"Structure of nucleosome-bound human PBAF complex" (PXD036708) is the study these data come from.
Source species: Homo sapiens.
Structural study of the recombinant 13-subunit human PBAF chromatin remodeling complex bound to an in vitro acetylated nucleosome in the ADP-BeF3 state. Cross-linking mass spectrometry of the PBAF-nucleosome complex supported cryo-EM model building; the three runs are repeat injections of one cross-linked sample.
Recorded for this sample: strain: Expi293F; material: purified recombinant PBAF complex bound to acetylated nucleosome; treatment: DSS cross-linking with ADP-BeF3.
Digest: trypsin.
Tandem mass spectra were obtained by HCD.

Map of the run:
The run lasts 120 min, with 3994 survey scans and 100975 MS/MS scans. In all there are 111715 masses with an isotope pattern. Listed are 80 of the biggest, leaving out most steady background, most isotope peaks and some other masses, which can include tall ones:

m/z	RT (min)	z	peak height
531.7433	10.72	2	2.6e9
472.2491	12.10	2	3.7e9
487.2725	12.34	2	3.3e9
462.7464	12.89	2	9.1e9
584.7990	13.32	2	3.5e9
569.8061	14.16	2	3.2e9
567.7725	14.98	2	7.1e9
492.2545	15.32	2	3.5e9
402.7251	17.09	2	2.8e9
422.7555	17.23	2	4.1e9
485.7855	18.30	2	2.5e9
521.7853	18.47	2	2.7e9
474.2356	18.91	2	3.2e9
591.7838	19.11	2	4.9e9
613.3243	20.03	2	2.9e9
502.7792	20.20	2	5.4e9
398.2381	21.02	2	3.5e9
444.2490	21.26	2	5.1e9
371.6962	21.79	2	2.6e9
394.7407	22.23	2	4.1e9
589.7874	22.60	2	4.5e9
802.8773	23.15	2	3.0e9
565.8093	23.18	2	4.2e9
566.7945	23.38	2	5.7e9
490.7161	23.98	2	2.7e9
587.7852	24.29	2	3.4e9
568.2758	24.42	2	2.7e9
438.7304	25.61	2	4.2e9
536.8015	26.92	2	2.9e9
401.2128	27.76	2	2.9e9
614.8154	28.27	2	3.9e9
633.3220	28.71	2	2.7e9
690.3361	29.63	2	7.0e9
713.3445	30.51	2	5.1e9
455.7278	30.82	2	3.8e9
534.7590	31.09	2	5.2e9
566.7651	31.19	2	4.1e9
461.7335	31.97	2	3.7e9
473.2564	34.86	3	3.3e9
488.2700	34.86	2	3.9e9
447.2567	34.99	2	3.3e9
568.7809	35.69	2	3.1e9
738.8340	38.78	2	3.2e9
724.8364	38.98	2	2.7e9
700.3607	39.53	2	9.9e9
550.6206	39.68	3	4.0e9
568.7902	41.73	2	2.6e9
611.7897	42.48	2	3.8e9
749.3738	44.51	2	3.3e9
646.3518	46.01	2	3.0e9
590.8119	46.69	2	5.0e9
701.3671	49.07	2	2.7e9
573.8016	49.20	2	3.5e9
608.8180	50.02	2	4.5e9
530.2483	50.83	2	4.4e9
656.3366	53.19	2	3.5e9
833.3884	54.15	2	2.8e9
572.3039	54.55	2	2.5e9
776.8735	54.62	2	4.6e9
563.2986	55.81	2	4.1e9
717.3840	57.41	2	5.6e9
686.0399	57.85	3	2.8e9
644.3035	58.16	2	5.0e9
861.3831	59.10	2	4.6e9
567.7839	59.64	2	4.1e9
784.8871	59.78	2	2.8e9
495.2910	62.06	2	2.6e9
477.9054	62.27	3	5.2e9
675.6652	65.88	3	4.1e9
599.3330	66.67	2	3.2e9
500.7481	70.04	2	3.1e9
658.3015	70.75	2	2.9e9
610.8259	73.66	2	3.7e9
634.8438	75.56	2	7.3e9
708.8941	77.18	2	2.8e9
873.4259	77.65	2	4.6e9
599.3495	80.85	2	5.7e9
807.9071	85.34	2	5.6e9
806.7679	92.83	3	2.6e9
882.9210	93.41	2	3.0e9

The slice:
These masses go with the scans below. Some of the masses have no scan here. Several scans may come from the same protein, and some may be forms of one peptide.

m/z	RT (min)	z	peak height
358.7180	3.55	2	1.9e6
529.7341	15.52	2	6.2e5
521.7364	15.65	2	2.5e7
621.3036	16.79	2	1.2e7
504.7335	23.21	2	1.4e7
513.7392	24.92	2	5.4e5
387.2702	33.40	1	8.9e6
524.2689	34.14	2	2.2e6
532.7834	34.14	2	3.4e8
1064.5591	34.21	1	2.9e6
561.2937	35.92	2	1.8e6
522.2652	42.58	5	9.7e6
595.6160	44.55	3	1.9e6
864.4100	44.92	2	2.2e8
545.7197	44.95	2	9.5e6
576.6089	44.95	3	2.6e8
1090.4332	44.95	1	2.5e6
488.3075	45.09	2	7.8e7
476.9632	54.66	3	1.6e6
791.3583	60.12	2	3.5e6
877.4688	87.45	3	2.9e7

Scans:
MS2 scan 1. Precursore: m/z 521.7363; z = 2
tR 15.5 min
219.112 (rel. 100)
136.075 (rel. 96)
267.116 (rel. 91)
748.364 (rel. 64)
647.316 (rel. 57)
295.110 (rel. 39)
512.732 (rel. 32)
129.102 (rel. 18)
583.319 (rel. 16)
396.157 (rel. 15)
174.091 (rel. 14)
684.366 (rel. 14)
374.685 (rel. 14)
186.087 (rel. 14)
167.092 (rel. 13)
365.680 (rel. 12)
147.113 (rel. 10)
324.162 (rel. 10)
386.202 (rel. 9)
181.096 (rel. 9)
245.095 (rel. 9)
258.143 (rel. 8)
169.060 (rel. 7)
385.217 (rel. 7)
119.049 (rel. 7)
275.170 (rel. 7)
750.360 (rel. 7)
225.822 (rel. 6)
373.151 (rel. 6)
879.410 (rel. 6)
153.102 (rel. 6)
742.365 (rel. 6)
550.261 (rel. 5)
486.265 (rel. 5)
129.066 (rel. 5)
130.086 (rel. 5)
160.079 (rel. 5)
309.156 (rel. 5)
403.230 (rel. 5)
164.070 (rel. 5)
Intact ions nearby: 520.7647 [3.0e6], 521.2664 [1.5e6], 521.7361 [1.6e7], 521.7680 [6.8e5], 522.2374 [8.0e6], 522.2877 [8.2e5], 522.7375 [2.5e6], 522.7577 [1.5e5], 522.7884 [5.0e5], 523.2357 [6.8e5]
Assignment: YMTPM(+15.99)QQK, almost certain, 99%
Peak labels: 129.102 = y1-H2O+; 130.086 = y1-NH3+; 136.075 = Y immonium; 147.113 = y1+; 245.095 = PM(+15.99) internal; 258.143 = y2-NH3+; 267.116 = a2+; 275.170 = y2+; 295.110 = b2+; 324.162 = y5++; 365.680 = y6-H2O++; 373.151 = PM(+15.99)Q internal; 374.685 = y6++; 385.217 = y3-H2O+; 386.202 = y3-NH3+; 396.157 = b3+; 403.230 = y3+; 486.265 = y4-CH4SO+; 512.732 = prec-H2O++; 550.261 = y4+; 583.319 = y5-CH4SO+; 647.316 = y5+; 684.366 = y6-CH4SO+; 748.364 = y6+; 879.410 = y7+

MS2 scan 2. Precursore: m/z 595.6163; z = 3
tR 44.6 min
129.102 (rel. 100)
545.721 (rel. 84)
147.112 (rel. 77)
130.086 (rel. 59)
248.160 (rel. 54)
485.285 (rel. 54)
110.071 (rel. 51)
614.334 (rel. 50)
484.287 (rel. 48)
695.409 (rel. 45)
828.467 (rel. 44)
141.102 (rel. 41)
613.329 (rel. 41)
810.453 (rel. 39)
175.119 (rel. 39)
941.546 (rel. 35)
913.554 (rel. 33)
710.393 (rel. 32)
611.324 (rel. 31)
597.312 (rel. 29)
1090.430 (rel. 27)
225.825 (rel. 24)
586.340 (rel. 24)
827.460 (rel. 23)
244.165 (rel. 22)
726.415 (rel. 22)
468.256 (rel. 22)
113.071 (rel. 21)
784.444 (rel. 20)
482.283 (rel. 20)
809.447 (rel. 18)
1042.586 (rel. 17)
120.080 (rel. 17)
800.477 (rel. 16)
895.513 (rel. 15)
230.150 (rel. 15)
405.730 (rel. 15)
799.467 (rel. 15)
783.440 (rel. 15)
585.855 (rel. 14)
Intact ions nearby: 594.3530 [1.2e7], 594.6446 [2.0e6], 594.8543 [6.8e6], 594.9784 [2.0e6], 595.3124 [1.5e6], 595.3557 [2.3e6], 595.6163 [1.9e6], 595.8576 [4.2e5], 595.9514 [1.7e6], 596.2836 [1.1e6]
Assignment: K(+57.02)ELGPLPDDDDMASPK, less likely, 20%; else KE(+57.02)LGPLPDDDDMASPK, less likely, 10%; else (+57.02)-KELGPLPDDDDMASPK, less likely, 5%
Peak labels (first sequence): 129.102 = y1-H2O+; 130.086 = y1-NH3+; 147.112 = y1+; 244.165 = y2+; 545.721 = y10++; 695.409 = b6+; 1090.430 = y10+

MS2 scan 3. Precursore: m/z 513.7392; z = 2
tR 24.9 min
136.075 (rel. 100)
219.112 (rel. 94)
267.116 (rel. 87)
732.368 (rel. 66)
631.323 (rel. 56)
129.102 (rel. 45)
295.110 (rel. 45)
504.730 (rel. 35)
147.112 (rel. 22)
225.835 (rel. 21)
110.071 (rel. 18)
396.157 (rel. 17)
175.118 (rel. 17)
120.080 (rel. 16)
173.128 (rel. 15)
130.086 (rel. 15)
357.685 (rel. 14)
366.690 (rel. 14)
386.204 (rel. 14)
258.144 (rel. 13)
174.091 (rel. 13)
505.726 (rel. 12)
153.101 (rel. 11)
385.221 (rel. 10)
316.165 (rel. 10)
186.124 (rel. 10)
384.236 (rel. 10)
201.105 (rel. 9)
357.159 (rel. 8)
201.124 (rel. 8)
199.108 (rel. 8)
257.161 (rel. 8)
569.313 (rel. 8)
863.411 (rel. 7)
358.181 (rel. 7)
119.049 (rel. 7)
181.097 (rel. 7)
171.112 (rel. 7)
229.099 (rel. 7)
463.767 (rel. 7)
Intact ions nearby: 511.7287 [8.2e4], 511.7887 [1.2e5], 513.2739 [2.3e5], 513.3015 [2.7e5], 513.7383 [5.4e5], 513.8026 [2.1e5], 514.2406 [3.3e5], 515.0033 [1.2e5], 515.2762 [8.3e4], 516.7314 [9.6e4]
Relative to scan 1, this peptide measures about 15.99 Da lighter. Shared peaks include scan 1's b2+, b3+ and y1+. Moved by the same mass, divided by the ion's charge: scan 1's y5+ to 631.323, y5++ to 316.165, y6+ to 732.368, y6++ to 366.690, y7+ to 863.411.
Assignment: YMTPMQQK, almost certain, 99%
Peak labels: 129.102 = y1-H2O+; 130.086 = y1-NH3+; 136.075 = Y immonium; 147.112 = y1+; 171.112 = TP-CO internal; 181.097 = TP-H2O internal; 199.108 = TP internal; 201.105 = PM-CO internal; 229.099 = PM internal; 257.161 = y2-H2O+; 258.144 = y2-NH3+; 267.116 = a2+; 295.110 = b2+; 316.165 = y5++; 357.159 = PMQ internal; 357.685 = y6-H2O++; 366.690 = y6++; 385.221 = y3-H2O+; 386.204 = y3-NH3+; 396.157 = b3+; 504.730 = prec-H2O++; 631.323 = y5+; 732.368 = y6+; 863.411 = y7+

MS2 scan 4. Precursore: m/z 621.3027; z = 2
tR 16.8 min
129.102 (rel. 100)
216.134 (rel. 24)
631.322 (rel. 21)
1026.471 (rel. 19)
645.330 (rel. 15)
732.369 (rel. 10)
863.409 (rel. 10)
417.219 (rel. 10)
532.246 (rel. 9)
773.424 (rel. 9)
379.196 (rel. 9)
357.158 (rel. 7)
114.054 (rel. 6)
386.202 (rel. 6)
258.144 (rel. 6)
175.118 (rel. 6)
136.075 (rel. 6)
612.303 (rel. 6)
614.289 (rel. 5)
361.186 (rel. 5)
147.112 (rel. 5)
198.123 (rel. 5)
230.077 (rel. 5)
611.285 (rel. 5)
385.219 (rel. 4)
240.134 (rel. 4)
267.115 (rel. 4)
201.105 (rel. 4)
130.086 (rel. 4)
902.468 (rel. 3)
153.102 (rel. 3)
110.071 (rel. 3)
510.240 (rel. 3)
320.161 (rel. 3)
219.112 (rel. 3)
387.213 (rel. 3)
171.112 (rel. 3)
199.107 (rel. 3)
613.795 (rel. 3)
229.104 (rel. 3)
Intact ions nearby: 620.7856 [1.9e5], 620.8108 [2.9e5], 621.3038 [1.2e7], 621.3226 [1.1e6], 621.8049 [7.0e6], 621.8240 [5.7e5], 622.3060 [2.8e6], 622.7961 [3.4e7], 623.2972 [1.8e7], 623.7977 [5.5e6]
Against scan 3, this peptide measures about 215.13 Da heavier. Recurring here: scan 3's y1+, y5+, y6+ and y7+. Moved by the same mass: that scan's b2+ to 510.240 (b4+ here), b3+ to 611.285 (b5+ here).
Assignment: SKYMTPMQQK, almost certain, 99%
Peak labels: 129.102 = y1-H2O+; 130.086 = y1-NH3+; 136.075 = Y immonium; 147.112 = y1+; 198.123 = b2-H2O+; 199.107 = b2-NH3+; 216.134 = b2+; 258.144 = y2-NH3+; 357.158 = PMQ internal; 361.186 = b3-H2O+; 379.196 = b3+; 385.219 = y3-H2O+; 386.202 = y3-NH3+; 510.240 = b4+; 611.285 = b5+; 612.303 = prec-H2O++; 614.289 = y5-NH3+; 631.322 = y5+; 732.369 = y6+; 863.409 = y7+; 1026.471 = y8+

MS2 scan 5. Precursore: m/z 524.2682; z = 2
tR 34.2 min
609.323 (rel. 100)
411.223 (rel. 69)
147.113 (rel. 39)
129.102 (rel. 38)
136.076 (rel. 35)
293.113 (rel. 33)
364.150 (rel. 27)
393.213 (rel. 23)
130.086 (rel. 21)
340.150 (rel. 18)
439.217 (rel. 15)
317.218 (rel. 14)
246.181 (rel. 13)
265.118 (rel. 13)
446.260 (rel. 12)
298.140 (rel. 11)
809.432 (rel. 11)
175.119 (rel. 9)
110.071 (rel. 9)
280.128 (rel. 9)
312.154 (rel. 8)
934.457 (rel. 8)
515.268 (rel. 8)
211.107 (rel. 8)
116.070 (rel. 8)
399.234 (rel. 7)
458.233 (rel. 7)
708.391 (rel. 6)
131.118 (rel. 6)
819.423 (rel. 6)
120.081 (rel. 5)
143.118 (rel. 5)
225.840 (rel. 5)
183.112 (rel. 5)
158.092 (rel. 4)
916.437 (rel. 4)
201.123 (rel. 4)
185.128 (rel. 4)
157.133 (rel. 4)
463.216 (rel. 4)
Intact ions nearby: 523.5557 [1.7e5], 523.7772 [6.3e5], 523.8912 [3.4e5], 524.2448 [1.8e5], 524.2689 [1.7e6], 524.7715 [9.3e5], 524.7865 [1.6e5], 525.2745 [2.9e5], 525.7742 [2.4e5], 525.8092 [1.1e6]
Assignment: LN(-17.03)EVYEAVK, more likely than not, 75%
Peak labels: 129.102 = y1-H2O+; 130.086 = y1-NH3+; 136.076 = Y immonium; 147.113 = y1+; 183.112 = a2+; 211.107 = b2+; 246.181 = y2+; 265.118 = YE-CO internal; 293.113 = YE internal; 312.154 = a3+; 317.218 = y3+; 340.150 = b3+; 364.150 = YEA internal; 411.223 = a4+; 439.217 = b4+; 446.260 = y4+; 463.216 = VYEA internal; 515.268 = prec-H2O++; 609.323 = y5+; 708.391 = y6+; 819.423 = y7-H2O+; 916.437 = y8-H2O+; 934.457 = y8+

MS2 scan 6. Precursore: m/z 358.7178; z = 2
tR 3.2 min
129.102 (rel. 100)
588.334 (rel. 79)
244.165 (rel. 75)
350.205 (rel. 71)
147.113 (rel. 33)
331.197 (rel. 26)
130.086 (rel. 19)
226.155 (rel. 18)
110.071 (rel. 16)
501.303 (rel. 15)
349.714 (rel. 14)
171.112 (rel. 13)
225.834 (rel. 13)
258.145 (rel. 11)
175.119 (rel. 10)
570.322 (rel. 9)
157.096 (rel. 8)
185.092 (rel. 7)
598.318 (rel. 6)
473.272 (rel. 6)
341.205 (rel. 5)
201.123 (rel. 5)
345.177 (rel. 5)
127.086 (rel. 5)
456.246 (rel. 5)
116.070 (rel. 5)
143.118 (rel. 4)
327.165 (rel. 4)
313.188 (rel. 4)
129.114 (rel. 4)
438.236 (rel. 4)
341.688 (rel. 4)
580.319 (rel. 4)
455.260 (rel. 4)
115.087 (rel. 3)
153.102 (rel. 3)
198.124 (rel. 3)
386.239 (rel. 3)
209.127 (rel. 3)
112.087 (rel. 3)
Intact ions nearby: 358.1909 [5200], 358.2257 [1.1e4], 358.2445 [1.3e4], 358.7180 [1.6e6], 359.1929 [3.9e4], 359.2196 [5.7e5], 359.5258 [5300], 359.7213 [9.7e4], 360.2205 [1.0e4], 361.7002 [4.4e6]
Assignment: KSGISPK, highly likely, 95%
Peak labels: 129.102 = y1-H2O+; 130.086 = y1-NH3+; 143.118 = GI-CO internal; 147.113 = y1+; 157.096 = SP-CO internal; 171.112 = GI internal; 185.092 = SP internal; 198.124 = b2-H2O+; 201.123 = IS internal; 226.155 = y2-H2O+; 244.165 = y2+; 258.145 = SGI internal; 313.188 = y3-H2O+; 331.197 = y3+; 345.177 = SGIS internal; 349.714 = prec-H2O++; 350.205 = prec-NH3++; 386.239 = b4+; 455.260 = b5-H2O+; 456.246 = b5-NH3+; 473.272 = b5+; 501.303 = y5+; 570.322 = b6+; 588.334 = y6+

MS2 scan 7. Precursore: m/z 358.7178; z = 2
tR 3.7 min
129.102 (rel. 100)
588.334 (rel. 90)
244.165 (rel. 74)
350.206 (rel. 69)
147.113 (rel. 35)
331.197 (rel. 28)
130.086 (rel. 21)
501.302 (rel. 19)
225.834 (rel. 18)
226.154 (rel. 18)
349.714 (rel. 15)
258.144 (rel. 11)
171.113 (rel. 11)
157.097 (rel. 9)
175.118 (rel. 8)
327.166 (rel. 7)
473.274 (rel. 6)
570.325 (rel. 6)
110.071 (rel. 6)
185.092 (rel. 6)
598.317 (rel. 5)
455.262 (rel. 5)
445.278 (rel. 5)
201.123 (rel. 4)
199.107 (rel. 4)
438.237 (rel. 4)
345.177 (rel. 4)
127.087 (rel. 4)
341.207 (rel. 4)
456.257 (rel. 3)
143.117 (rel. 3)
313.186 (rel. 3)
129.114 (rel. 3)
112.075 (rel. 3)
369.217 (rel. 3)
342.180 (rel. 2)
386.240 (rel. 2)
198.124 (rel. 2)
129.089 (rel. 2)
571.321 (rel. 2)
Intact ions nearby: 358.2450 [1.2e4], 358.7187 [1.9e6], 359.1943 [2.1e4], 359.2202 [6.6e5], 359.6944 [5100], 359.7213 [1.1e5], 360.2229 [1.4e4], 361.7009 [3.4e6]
Same precursor as scan 6. The peaks in common include scan 6's b4+, b5+, b6+, y1+, y2+, y3+, y5+ and y6+.
Assignment: KSGISPK, highly likely, 95%
Peak labels: 129.102 = y1-H2O+; 130.086 = y1-NH3+; 143.117 = GI-CO internal; 147.113 = y1+; 157.097 = SP-CO internal; 171.113 = GI internal; 185.092 = SP internal; 198.124 = b2-H2O+; 199.107 = b2-NH3+; 201.123 = IS internal; 226.154 = y2-H2O+; 244.165 = y2+; 258.144 = SGI internal; 313.186 = y3-H2O+; 331.197 = y3+; 345.177 = SGIS internal; 349.714 = prec-H2O++; 350.206 = prec-NH3++; 369.217 = b4-NH3+; 386.240 = b4+; 445.278 = a5+; 455.262 = b5-H2O+; 473.274 = b5+; 501.302 = y5+; 570.325 = b6+; 588.334 = y6+

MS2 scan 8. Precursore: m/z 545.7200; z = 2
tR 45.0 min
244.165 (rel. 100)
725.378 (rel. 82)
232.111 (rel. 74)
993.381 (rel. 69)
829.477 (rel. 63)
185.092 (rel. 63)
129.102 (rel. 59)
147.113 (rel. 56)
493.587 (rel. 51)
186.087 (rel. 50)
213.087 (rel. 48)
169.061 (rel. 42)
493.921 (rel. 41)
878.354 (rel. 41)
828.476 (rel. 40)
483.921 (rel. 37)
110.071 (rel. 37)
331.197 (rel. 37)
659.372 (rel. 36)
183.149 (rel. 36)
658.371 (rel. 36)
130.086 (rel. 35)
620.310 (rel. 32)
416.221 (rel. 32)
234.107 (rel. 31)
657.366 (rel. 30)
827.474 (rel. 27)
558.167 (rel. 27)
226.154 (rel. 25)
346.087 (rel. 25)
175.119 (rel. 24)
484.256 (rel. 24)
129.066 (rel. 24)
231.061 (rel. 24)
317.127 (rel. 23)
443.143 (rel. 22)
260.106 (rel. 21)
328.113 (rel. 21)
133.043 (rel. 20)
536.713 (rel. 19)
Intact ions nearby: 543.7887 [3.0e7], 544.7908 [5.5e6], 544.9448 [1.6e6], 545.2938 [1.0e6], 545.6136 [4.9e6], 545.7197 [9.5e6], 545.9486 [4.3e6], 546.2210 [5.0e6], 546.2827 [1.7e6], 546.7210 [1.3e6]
Assignment: PDDDDMASPK, almost certain, 99%
Peak labels: 129.102 = y1-H2O+; 130.086 = y1-NH3+; 147.113 = y1+; 185.092 = a2+; 213.087 = b2+; 226.154 = y2-H2O+; 244.165 = y2+; 328.113 = b3+; 331.197 = y3+; 346.087 = DDD internal; 443.143 = b4+; 536.713 = prec-H2O++; 558.167 = b5+; 878.354 = y8+; 993.381 = y9+

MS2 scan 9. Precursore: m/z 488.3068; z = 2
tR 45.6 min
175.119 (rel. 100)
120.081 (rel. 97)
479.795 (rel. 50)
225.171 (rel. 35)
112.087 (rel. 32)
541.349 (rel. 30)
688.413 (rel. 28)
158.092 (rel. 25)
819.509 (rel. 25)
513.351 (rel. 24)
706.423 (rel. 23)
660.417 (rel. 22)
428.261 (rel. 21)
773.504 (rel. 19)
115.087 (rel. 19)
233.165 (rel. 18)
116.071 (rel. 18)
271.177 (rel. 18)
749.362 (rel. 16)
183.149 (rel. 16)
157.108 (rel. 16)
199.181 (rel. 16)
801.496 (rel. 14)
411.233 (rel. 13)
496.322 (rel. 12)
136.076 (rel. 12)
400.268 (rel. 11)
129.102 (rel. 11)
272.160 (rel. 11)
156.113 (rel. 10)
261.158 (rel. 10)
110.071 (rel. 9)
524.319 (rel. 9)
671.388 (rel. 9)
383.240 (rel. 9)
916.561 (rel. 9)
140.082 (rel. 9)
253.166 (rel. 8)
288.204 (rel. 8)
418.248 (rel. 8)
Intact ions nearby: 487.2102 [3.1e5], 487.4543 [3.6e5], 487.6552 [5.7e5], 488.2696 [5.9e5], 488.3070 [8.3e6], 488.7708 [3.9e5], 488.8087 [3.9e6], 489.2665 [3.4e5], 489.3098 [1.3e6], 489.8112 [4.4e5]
Assignment: RLSAIFLR, almost certain, 99%
Peak labels: 112.087 = R-NH3 immonium; 120.081 = F immonium; 157.108 = y1-H2O+; 158.092 = y1-NH3+; 175.119 = y1+; 233.165 = IF-CO internal; 253.166 = b2-NH3+; 261.158 = IF internal; 271.177 = b5++; 272.160 = LSA internal; 288.204 = y2+; 400.268 = a4+; 411.233 = b4-NH3+; 418.248 = y3-NH3+; 428.261 = b4+; 479.795 = prec-NH3++; 513.351 = a5+; 524.319 = b5-NH3+; 541.349 = b5+; 660.417 = a6+; 671.388 = b6-NH3+; 688.413 = b6+; 706.423 = y6+; 773.504 = a7+; 801.496 = b7+; 819.509 = y7+

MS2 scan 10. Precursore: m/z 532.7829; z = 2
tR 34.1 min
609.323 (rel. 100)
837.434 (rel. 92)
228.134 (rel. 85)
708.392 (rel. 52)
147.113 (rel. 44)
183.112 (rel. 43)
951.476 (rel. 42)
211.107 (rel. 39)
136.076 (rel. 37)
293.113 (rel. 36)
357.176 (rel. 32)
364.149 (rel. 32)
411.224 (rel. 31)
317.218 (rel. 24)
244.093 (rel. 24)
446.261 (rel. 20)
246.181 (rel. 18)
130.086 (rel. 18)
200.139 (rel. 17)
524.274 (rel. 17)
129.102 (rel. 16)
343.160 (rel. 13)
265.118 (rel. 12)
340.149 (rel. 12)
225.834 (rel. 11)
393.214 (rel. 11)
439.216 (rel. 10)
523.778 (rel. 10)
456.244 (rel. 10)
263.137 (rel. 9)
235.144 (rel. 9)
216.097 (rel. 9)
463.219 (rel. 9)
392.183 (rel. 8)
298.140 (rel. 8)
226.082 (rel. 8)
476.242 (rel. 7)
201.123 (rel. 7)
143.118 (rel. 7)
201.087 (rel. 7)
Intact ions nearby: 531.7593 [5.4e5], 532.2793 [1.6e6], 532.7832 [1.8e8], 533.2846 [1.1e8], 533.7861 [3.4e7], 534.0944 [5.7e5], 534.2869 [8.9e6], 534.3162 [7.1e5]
Assignment: LNEVYEAVK, almost certain, 99%
Peak labels: 129.102 = y1-H2O+; 130.086 = y1-NH3+; 136.076 = Y immonium; 147.113 = y1+; 200.139 = a2+; 201.087 = EA internal; 211.107 = b2-NH3+; 216.097 = NE-CO internal; 226.082 = NE-H2O internal; 228.134 = b2+; 235.144 = VY-CO internal; 244.093 = NE internal; 246.181 = y2+; 263.137 = VY internal; 265.118 = YE-CO internal; 293.113 = YE internal; 317.218 = y3+; 340.149 = b3-NH3+; 343.160 = NEV internal; 357.176 = b3+; 364.149 = YEA internal; 392.183 = EVY internal; 439.216 = b4-NH3+; 446.261 = y4+; 456.244 = b4+; 463.219 = VYEA internal; 476.242 = y8++; 523.778 = prec-H2O++; 524.274 = prec-NH3++; 609.323 = y5+; 708.392 = y6+; 837.434 = y7+; 951.476 = y8+

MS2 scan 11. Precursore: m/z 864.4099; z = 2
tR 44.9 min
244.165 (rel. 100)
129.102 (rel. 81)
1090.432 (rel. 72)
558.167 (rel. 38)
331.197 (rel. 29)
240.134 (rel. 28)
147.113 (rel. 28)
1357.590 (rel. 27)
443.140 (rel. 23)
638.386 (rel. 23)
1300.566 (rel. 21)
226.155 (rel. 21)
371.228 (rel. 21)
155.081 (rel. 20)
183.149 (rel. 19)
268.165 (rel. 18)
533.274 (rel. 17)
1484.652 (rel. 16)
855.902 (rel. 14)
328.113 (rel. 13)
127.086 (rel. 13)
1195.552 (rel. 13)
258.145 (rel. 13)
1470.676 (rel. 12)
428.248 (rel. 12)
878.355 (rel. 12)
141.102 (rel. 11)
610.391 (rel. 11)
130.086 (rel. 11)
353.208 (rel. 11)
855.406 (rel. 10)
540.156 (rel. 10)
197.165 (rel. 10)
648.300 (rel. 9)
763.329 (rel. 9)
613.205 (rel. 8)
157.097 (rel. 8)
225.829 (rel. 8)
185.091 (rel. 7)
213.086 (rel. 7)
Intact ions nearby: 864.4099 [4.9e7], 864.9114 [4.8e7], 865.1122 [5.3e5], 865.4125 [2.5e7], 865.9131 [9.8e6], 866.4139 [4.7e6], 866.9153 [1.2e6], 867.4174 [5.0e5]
Against scan 8, the neutral mass is about 637.38 Da heavier. The two peak together, so the shorter may have broken off the longer in the ion source. Shared peaks include that scan's y1+, y2+, y3+ and y8+. Shifted by that mass: that scan's b5+ to 1195.552 (b11+ here).
Assignment: KELGPLPDDDDMASPK, almost certain, 99%
Peak labels: 127.086 = GP-CO internal; 129.102 = y1-H2O+; 130.086 = y1-NH3+; 147.113 = y1+; 155.081 = GP internal; 157.097 = SP-CO internal; 185.091 = SP internal; 213.086 = PD internal; 226.155 = y2-H2O+; 240.134 = b2-H2O+; 244.165 = y2+; 258.145 = b2+; 268.165 = LGP internal; 328.113 = PDD internal; 331.197 = y3+; 371.228 = b3+; 428.248 = b4+; 443.140 = PDDD internal; 533.274 = y5+; 558.167 = PDDDD internal; 610.391 = a6+; 638.386 = b6+; 648.300 = y6+; 763.329 = y7+; 855.406 = prec-H2O++; 855.902 = prec-NH3++; 878.355 = y8+; 1090.432 = y10+; 1195.552 = b11+; 1300.566 = y12+; 1357.590 = y13+; 1470.676 = y14+; 1484.652 = b14+

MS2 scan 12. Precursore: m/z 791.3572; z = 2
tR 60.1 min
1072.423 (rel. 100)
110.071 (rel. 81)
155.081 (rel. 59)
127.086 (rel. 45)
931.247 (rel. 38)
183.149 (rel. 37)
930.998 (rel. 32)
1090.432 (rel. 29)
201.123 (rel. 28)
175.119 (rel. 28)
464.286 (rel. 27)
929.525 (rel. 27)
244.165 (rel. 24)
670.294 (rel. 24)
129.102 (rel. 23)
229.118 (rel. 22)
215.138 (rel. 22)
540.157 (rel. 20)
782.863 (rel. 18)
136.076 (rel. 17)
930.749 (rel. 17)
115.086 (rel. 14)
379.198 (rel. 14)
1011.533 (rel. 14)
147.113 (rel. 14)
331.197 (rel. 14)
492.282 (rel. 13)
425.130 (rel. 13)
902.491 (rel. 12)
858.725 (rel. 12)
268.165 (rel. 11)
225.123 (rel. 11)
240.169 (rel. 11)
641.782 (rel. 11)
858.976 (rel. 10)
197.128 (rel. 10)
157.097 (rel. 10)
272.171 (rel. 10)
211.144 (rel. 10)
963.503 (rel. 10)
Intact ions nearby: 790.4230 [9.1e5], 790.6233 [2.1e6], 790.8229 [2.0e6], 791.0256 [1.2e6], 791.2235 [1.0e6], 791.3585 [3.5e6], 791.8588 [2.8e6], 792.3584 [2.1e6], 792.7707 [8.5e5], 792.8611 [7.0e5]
Assignment: ELGPLPD(-18.01)DDDMASPK, less likely, 10%; else ELGPLPDD(-18.01)DDMASPK, less likely, 10%; else ELGPLPDDD(-18.01)DMASPK, less likely, 10%; else ELGPLPDDDD(-18.01)MASPK, less likely, 10%
Peak labels (first sequence): 129.102 = y1-H2O+; 147.113 = y1+; 215.138 = a2+; 225.123 = b2-H2O+; 244.165 = y2+; 268.165 = LGP internal; 331.197 = y3+; 379.198 = b4-H2O+; 425.130 = PD(-18.01)DD internal; 492.282 = b5-H2O+; 540.157 = PD(-18.01)DDD internal; 641.782 = y12++; 670.294 = y13++; 1072.423 = y10+

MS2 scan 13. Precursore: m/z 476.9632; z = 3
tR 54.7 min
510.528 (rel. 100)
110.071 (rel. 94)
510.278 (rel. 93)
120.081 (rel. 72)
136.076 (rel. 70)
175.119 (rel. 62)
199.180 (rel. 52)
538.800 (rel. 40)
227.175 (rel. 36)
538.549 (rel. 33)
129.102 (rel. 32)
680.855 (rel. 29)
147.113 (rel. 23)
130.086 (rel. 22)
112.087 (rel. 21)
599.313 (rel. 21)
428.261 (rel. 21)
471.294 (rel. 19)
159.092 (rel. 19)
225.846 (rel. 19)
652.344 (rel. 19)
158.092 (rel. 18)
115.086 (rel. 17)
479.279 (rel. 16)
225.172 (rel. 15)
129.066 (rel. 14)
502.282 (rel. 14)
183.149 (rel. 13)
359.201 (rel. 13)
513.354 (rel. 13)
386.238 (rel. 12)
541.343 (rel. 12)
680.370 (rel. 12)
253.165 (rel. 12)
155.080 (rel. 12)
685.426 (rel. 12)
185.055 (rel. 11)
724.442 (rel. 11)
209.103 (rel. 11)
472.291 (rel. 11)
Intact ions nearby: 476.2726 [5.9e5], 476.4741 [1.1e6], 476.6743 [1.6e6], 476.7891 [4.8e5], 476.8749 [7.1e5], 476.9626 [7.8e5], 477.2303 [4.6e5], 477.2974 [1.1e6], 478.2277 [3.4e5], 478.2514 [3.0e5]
Relative to scan 9, the neutral mass is about 453.27 Da heavier. The peaks in common include scan 9's b4+, b5+ and y1+.
Assignment: RLSAIFLRLPSR, highly likely, 90%
Peak labels: 112.087 = R-NH3 immonium; 120.081 = F immonium; 158.092 = y1-NH3+; 175.119 = y1+; 253.165 = b2-NH3+; 359.201 = y3+; 428.261 = b4+; 471.294 = prec-NH3+++; 472.291 = y4+; 513.354 = a5+; 541.343 = b5+; 724.442 = y6-NH3+

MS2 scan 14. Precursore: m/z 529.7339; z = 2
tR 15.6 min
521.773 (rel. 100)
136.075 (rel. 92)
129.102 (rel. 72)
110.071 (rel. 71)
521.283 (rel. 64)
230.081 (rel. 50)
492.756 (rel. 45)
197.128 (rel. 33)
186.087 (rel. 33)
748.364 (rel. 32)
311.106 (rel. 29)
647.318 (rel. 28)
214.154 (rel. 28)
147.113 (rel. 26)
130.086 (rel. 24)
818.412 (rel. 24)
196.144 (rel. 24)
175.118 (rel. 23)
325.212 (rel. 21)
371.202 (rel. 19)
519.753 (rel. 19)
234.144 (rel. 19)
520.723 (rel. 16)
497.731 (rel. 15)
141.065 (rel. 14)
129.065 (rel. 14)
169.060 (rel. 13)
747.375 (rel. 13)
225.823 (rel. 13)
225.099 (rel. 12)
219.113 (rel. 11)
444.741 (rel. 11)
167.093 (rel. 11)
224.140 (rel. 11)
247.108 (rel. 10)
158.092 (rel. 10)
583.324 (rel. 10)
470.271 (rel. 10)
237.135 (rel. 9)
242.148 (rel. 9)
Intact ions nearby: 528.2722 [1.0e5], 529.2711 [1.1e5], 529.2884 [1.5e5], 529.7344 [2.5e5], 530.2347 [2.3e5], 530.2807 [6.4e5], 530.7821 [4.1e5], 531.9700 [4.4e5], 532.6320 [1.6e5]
Compared with scan 1, the neutral mass is about 16.00 Da heavier. Shared peaks include that scan's y1+, y5+ and y6+. Moved by the same mass: that scan's b2+ to 311.106.
Assignment: YM(+15.99)TPM(+15.99)QQK, highly likely, 90%
Peak labels: 129.102 = y1-H2O+; 130.086 = y1-NH3+; 136.075 = Y immonium; 147.113 = y1+; 247.108 = b2-CH4SO+; 311.106 = b2+; 520.723 = prec-H2O++; 647.318 = y5+; 748.364 = y6+

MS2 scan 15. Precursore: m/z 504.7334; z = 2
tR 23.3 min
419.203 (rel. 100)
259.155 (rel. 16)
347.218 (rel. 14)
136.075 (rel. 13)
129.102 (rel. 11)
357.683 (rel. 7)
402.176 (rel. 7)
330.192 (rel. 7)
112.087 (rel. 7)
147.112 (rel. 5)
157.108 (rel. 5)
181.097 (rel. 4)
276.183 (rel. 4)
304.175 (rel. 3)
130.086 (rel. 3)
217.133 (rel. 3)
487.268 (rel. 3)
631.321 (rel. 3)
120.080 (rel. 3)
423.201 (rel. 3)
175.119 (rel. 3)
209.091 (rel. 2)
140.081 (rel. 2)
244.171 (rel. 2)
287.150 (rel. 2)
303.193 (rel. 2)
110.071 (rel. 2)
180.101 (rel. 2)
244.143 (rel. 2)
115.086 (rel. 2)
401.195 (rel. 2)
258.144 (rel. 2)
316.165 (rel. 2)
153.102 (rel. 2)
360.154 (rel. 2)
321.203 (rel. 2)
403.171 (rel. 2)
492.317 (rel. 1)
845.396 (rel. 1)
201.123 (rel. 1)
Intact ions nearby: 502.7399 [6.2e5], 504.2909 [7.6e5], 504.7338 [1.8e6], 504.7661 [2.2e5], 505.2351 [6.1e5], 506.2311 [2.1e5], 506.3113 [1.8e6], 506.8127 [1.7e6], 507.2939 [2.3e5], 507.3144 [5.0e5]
Assignment: YMT(-18.01)PMQQK, about even, 40%
Peak labels: 129.102 = y1-H2O+; 130.086 = y1-NH3+; 136.075 = Y immonium; 147.112 = y1+; 258.144 = y2-NH3+; 316.165 = y5++; 357.683 = y6++; 423.201 = y7++; 631.321 = y5+; 845.396 = y7+

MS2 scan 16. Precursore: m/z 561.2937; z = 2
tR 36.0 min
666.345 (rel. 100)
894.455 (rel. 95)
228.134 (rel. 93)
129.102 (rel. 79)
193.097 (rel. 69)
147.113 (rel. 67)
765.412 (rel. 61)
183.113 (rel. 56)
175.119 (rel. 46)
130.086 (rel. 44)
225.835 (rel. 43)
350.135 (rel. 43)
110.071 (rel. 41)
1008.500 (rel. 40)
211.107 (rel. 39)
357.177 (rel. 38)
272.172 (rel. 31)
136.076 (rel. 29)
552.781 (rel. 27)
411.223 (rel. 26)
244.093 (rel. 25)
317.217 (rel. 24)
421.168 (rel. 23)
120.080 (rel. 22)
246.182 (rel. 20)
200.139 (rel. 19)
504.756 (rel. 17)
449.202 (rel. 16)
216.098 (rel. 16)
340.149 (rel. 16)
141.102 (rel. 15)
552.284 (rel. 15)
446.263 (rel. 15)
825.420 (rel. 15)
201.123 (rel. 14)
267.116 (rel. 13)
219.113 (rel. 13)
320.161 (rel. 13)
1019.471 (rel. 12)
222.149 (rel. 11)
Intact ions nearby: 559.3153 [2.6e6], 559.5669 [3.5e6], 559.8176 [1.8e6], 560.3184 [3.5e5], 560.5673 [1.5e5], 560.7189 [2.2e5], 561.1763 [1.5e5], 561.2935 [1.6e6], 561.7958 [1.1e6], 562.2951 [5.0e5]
Relative to scan 10, the neutral mass is about 57.02 Da heavier. The peaks in common include scan 10's b2+, b3+, y1+, y2+ and y3+. Moved by the same mass, divided by the ion's charge: that scan's y5+ to 666.345, y6+ to 765.412, y7+ to 894.455, y8+ to 1008.500, y8++ to 504.756.
Assignment: LNEVYE(+57.02)AVK, about even, 55%
Peak labels: 129.102 = y1-H2O+; 130.086 = y1-NH3+; 136.076 = Y immonium; 147.113 = y1+; 200.139 = a2+; 211.107 = b2-NH3+; 216.098 = NE-CO internal; 228.134 = b2+; 244.093 = NE internal; 246.182 = y2+; 317.217 = y3+; 340.149 = b3-NH3+; 350.135 = YE(+57.02) internal; 357.177 = b3+; 421.168 = YE(+57.02)A internal; 449.202 = VYE(+57.02) internal; 504.756 = y8++; 552.284 = prec-H2O++; 552.781 = prec-NH3++; 666.345 = y5+; 765.412 = y6+; 894.455 = y7+; 1008.500 = y8+

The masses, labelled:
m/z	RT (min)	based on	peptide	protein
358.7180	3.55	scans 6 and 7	KSGISPK	PBRM1
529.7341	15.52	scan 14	YM(+15.99)TPM(+15.99)QQK	PBRM1
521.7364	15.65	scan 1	YMTPM(+15.99)QQK	PBRM1
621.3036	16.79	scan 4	SKYMTPMQQK	PBRM1
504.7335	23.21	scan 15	YMT(-18.01)PMQQK (only a guess)	PBRM1, if the peptide is right
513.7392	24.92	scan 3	YMTPMQQK	PBRM1
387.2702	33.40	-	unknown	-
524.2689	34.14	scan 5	LN(-17.03)EVYEAVK (uncertain)	PBRM1, if the peptide is right
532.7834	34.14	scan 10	LNEVYEAVK	PBRM1
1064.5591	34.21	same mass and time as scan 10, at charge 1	LNEVYEAVK	PBRM1
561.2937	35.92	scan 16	LNEVYE(+57.02)AVK (uncertain)	PBRM1, if the peptide is right
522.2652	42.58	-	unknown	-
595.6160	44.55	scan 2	K(+57.02)ELGPLPDDDDMASPK (only a guess)	PBRM1, if the peptide is right
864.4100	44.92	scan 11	KELGPLPDDDDMASPK	PBRM1
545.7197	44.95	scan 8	PDDDDMASPK	PBRM1
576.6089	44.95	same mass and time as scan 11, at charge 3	KELGPLPDDDDMASPK	PBRM1
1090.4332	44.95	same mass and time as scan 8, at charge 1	PDDDDMASPK	PBRM1
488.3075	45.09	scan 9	RLSAIFLR	PBRM1
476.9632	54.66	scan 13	RLSAIFLRLPSR	PBRM1
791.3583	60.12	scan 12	ELGPLPD(-18.01)DDDMASPK (only a guess)	PBRM1, if the peptide is right
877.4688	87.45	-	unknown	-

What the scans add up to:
- Scans 1, 3, 4, 6, 7, 8, 9, 10, 11, 13 and 14: 8 peptides of Protein polybromo-1 (PBRM1, Q86U86). These scans cover residues 623-638, 644-650, 652-670 and 679-690 of its 1689 residues. Scans 2, 5, 12, 15 and 16 may belong here too.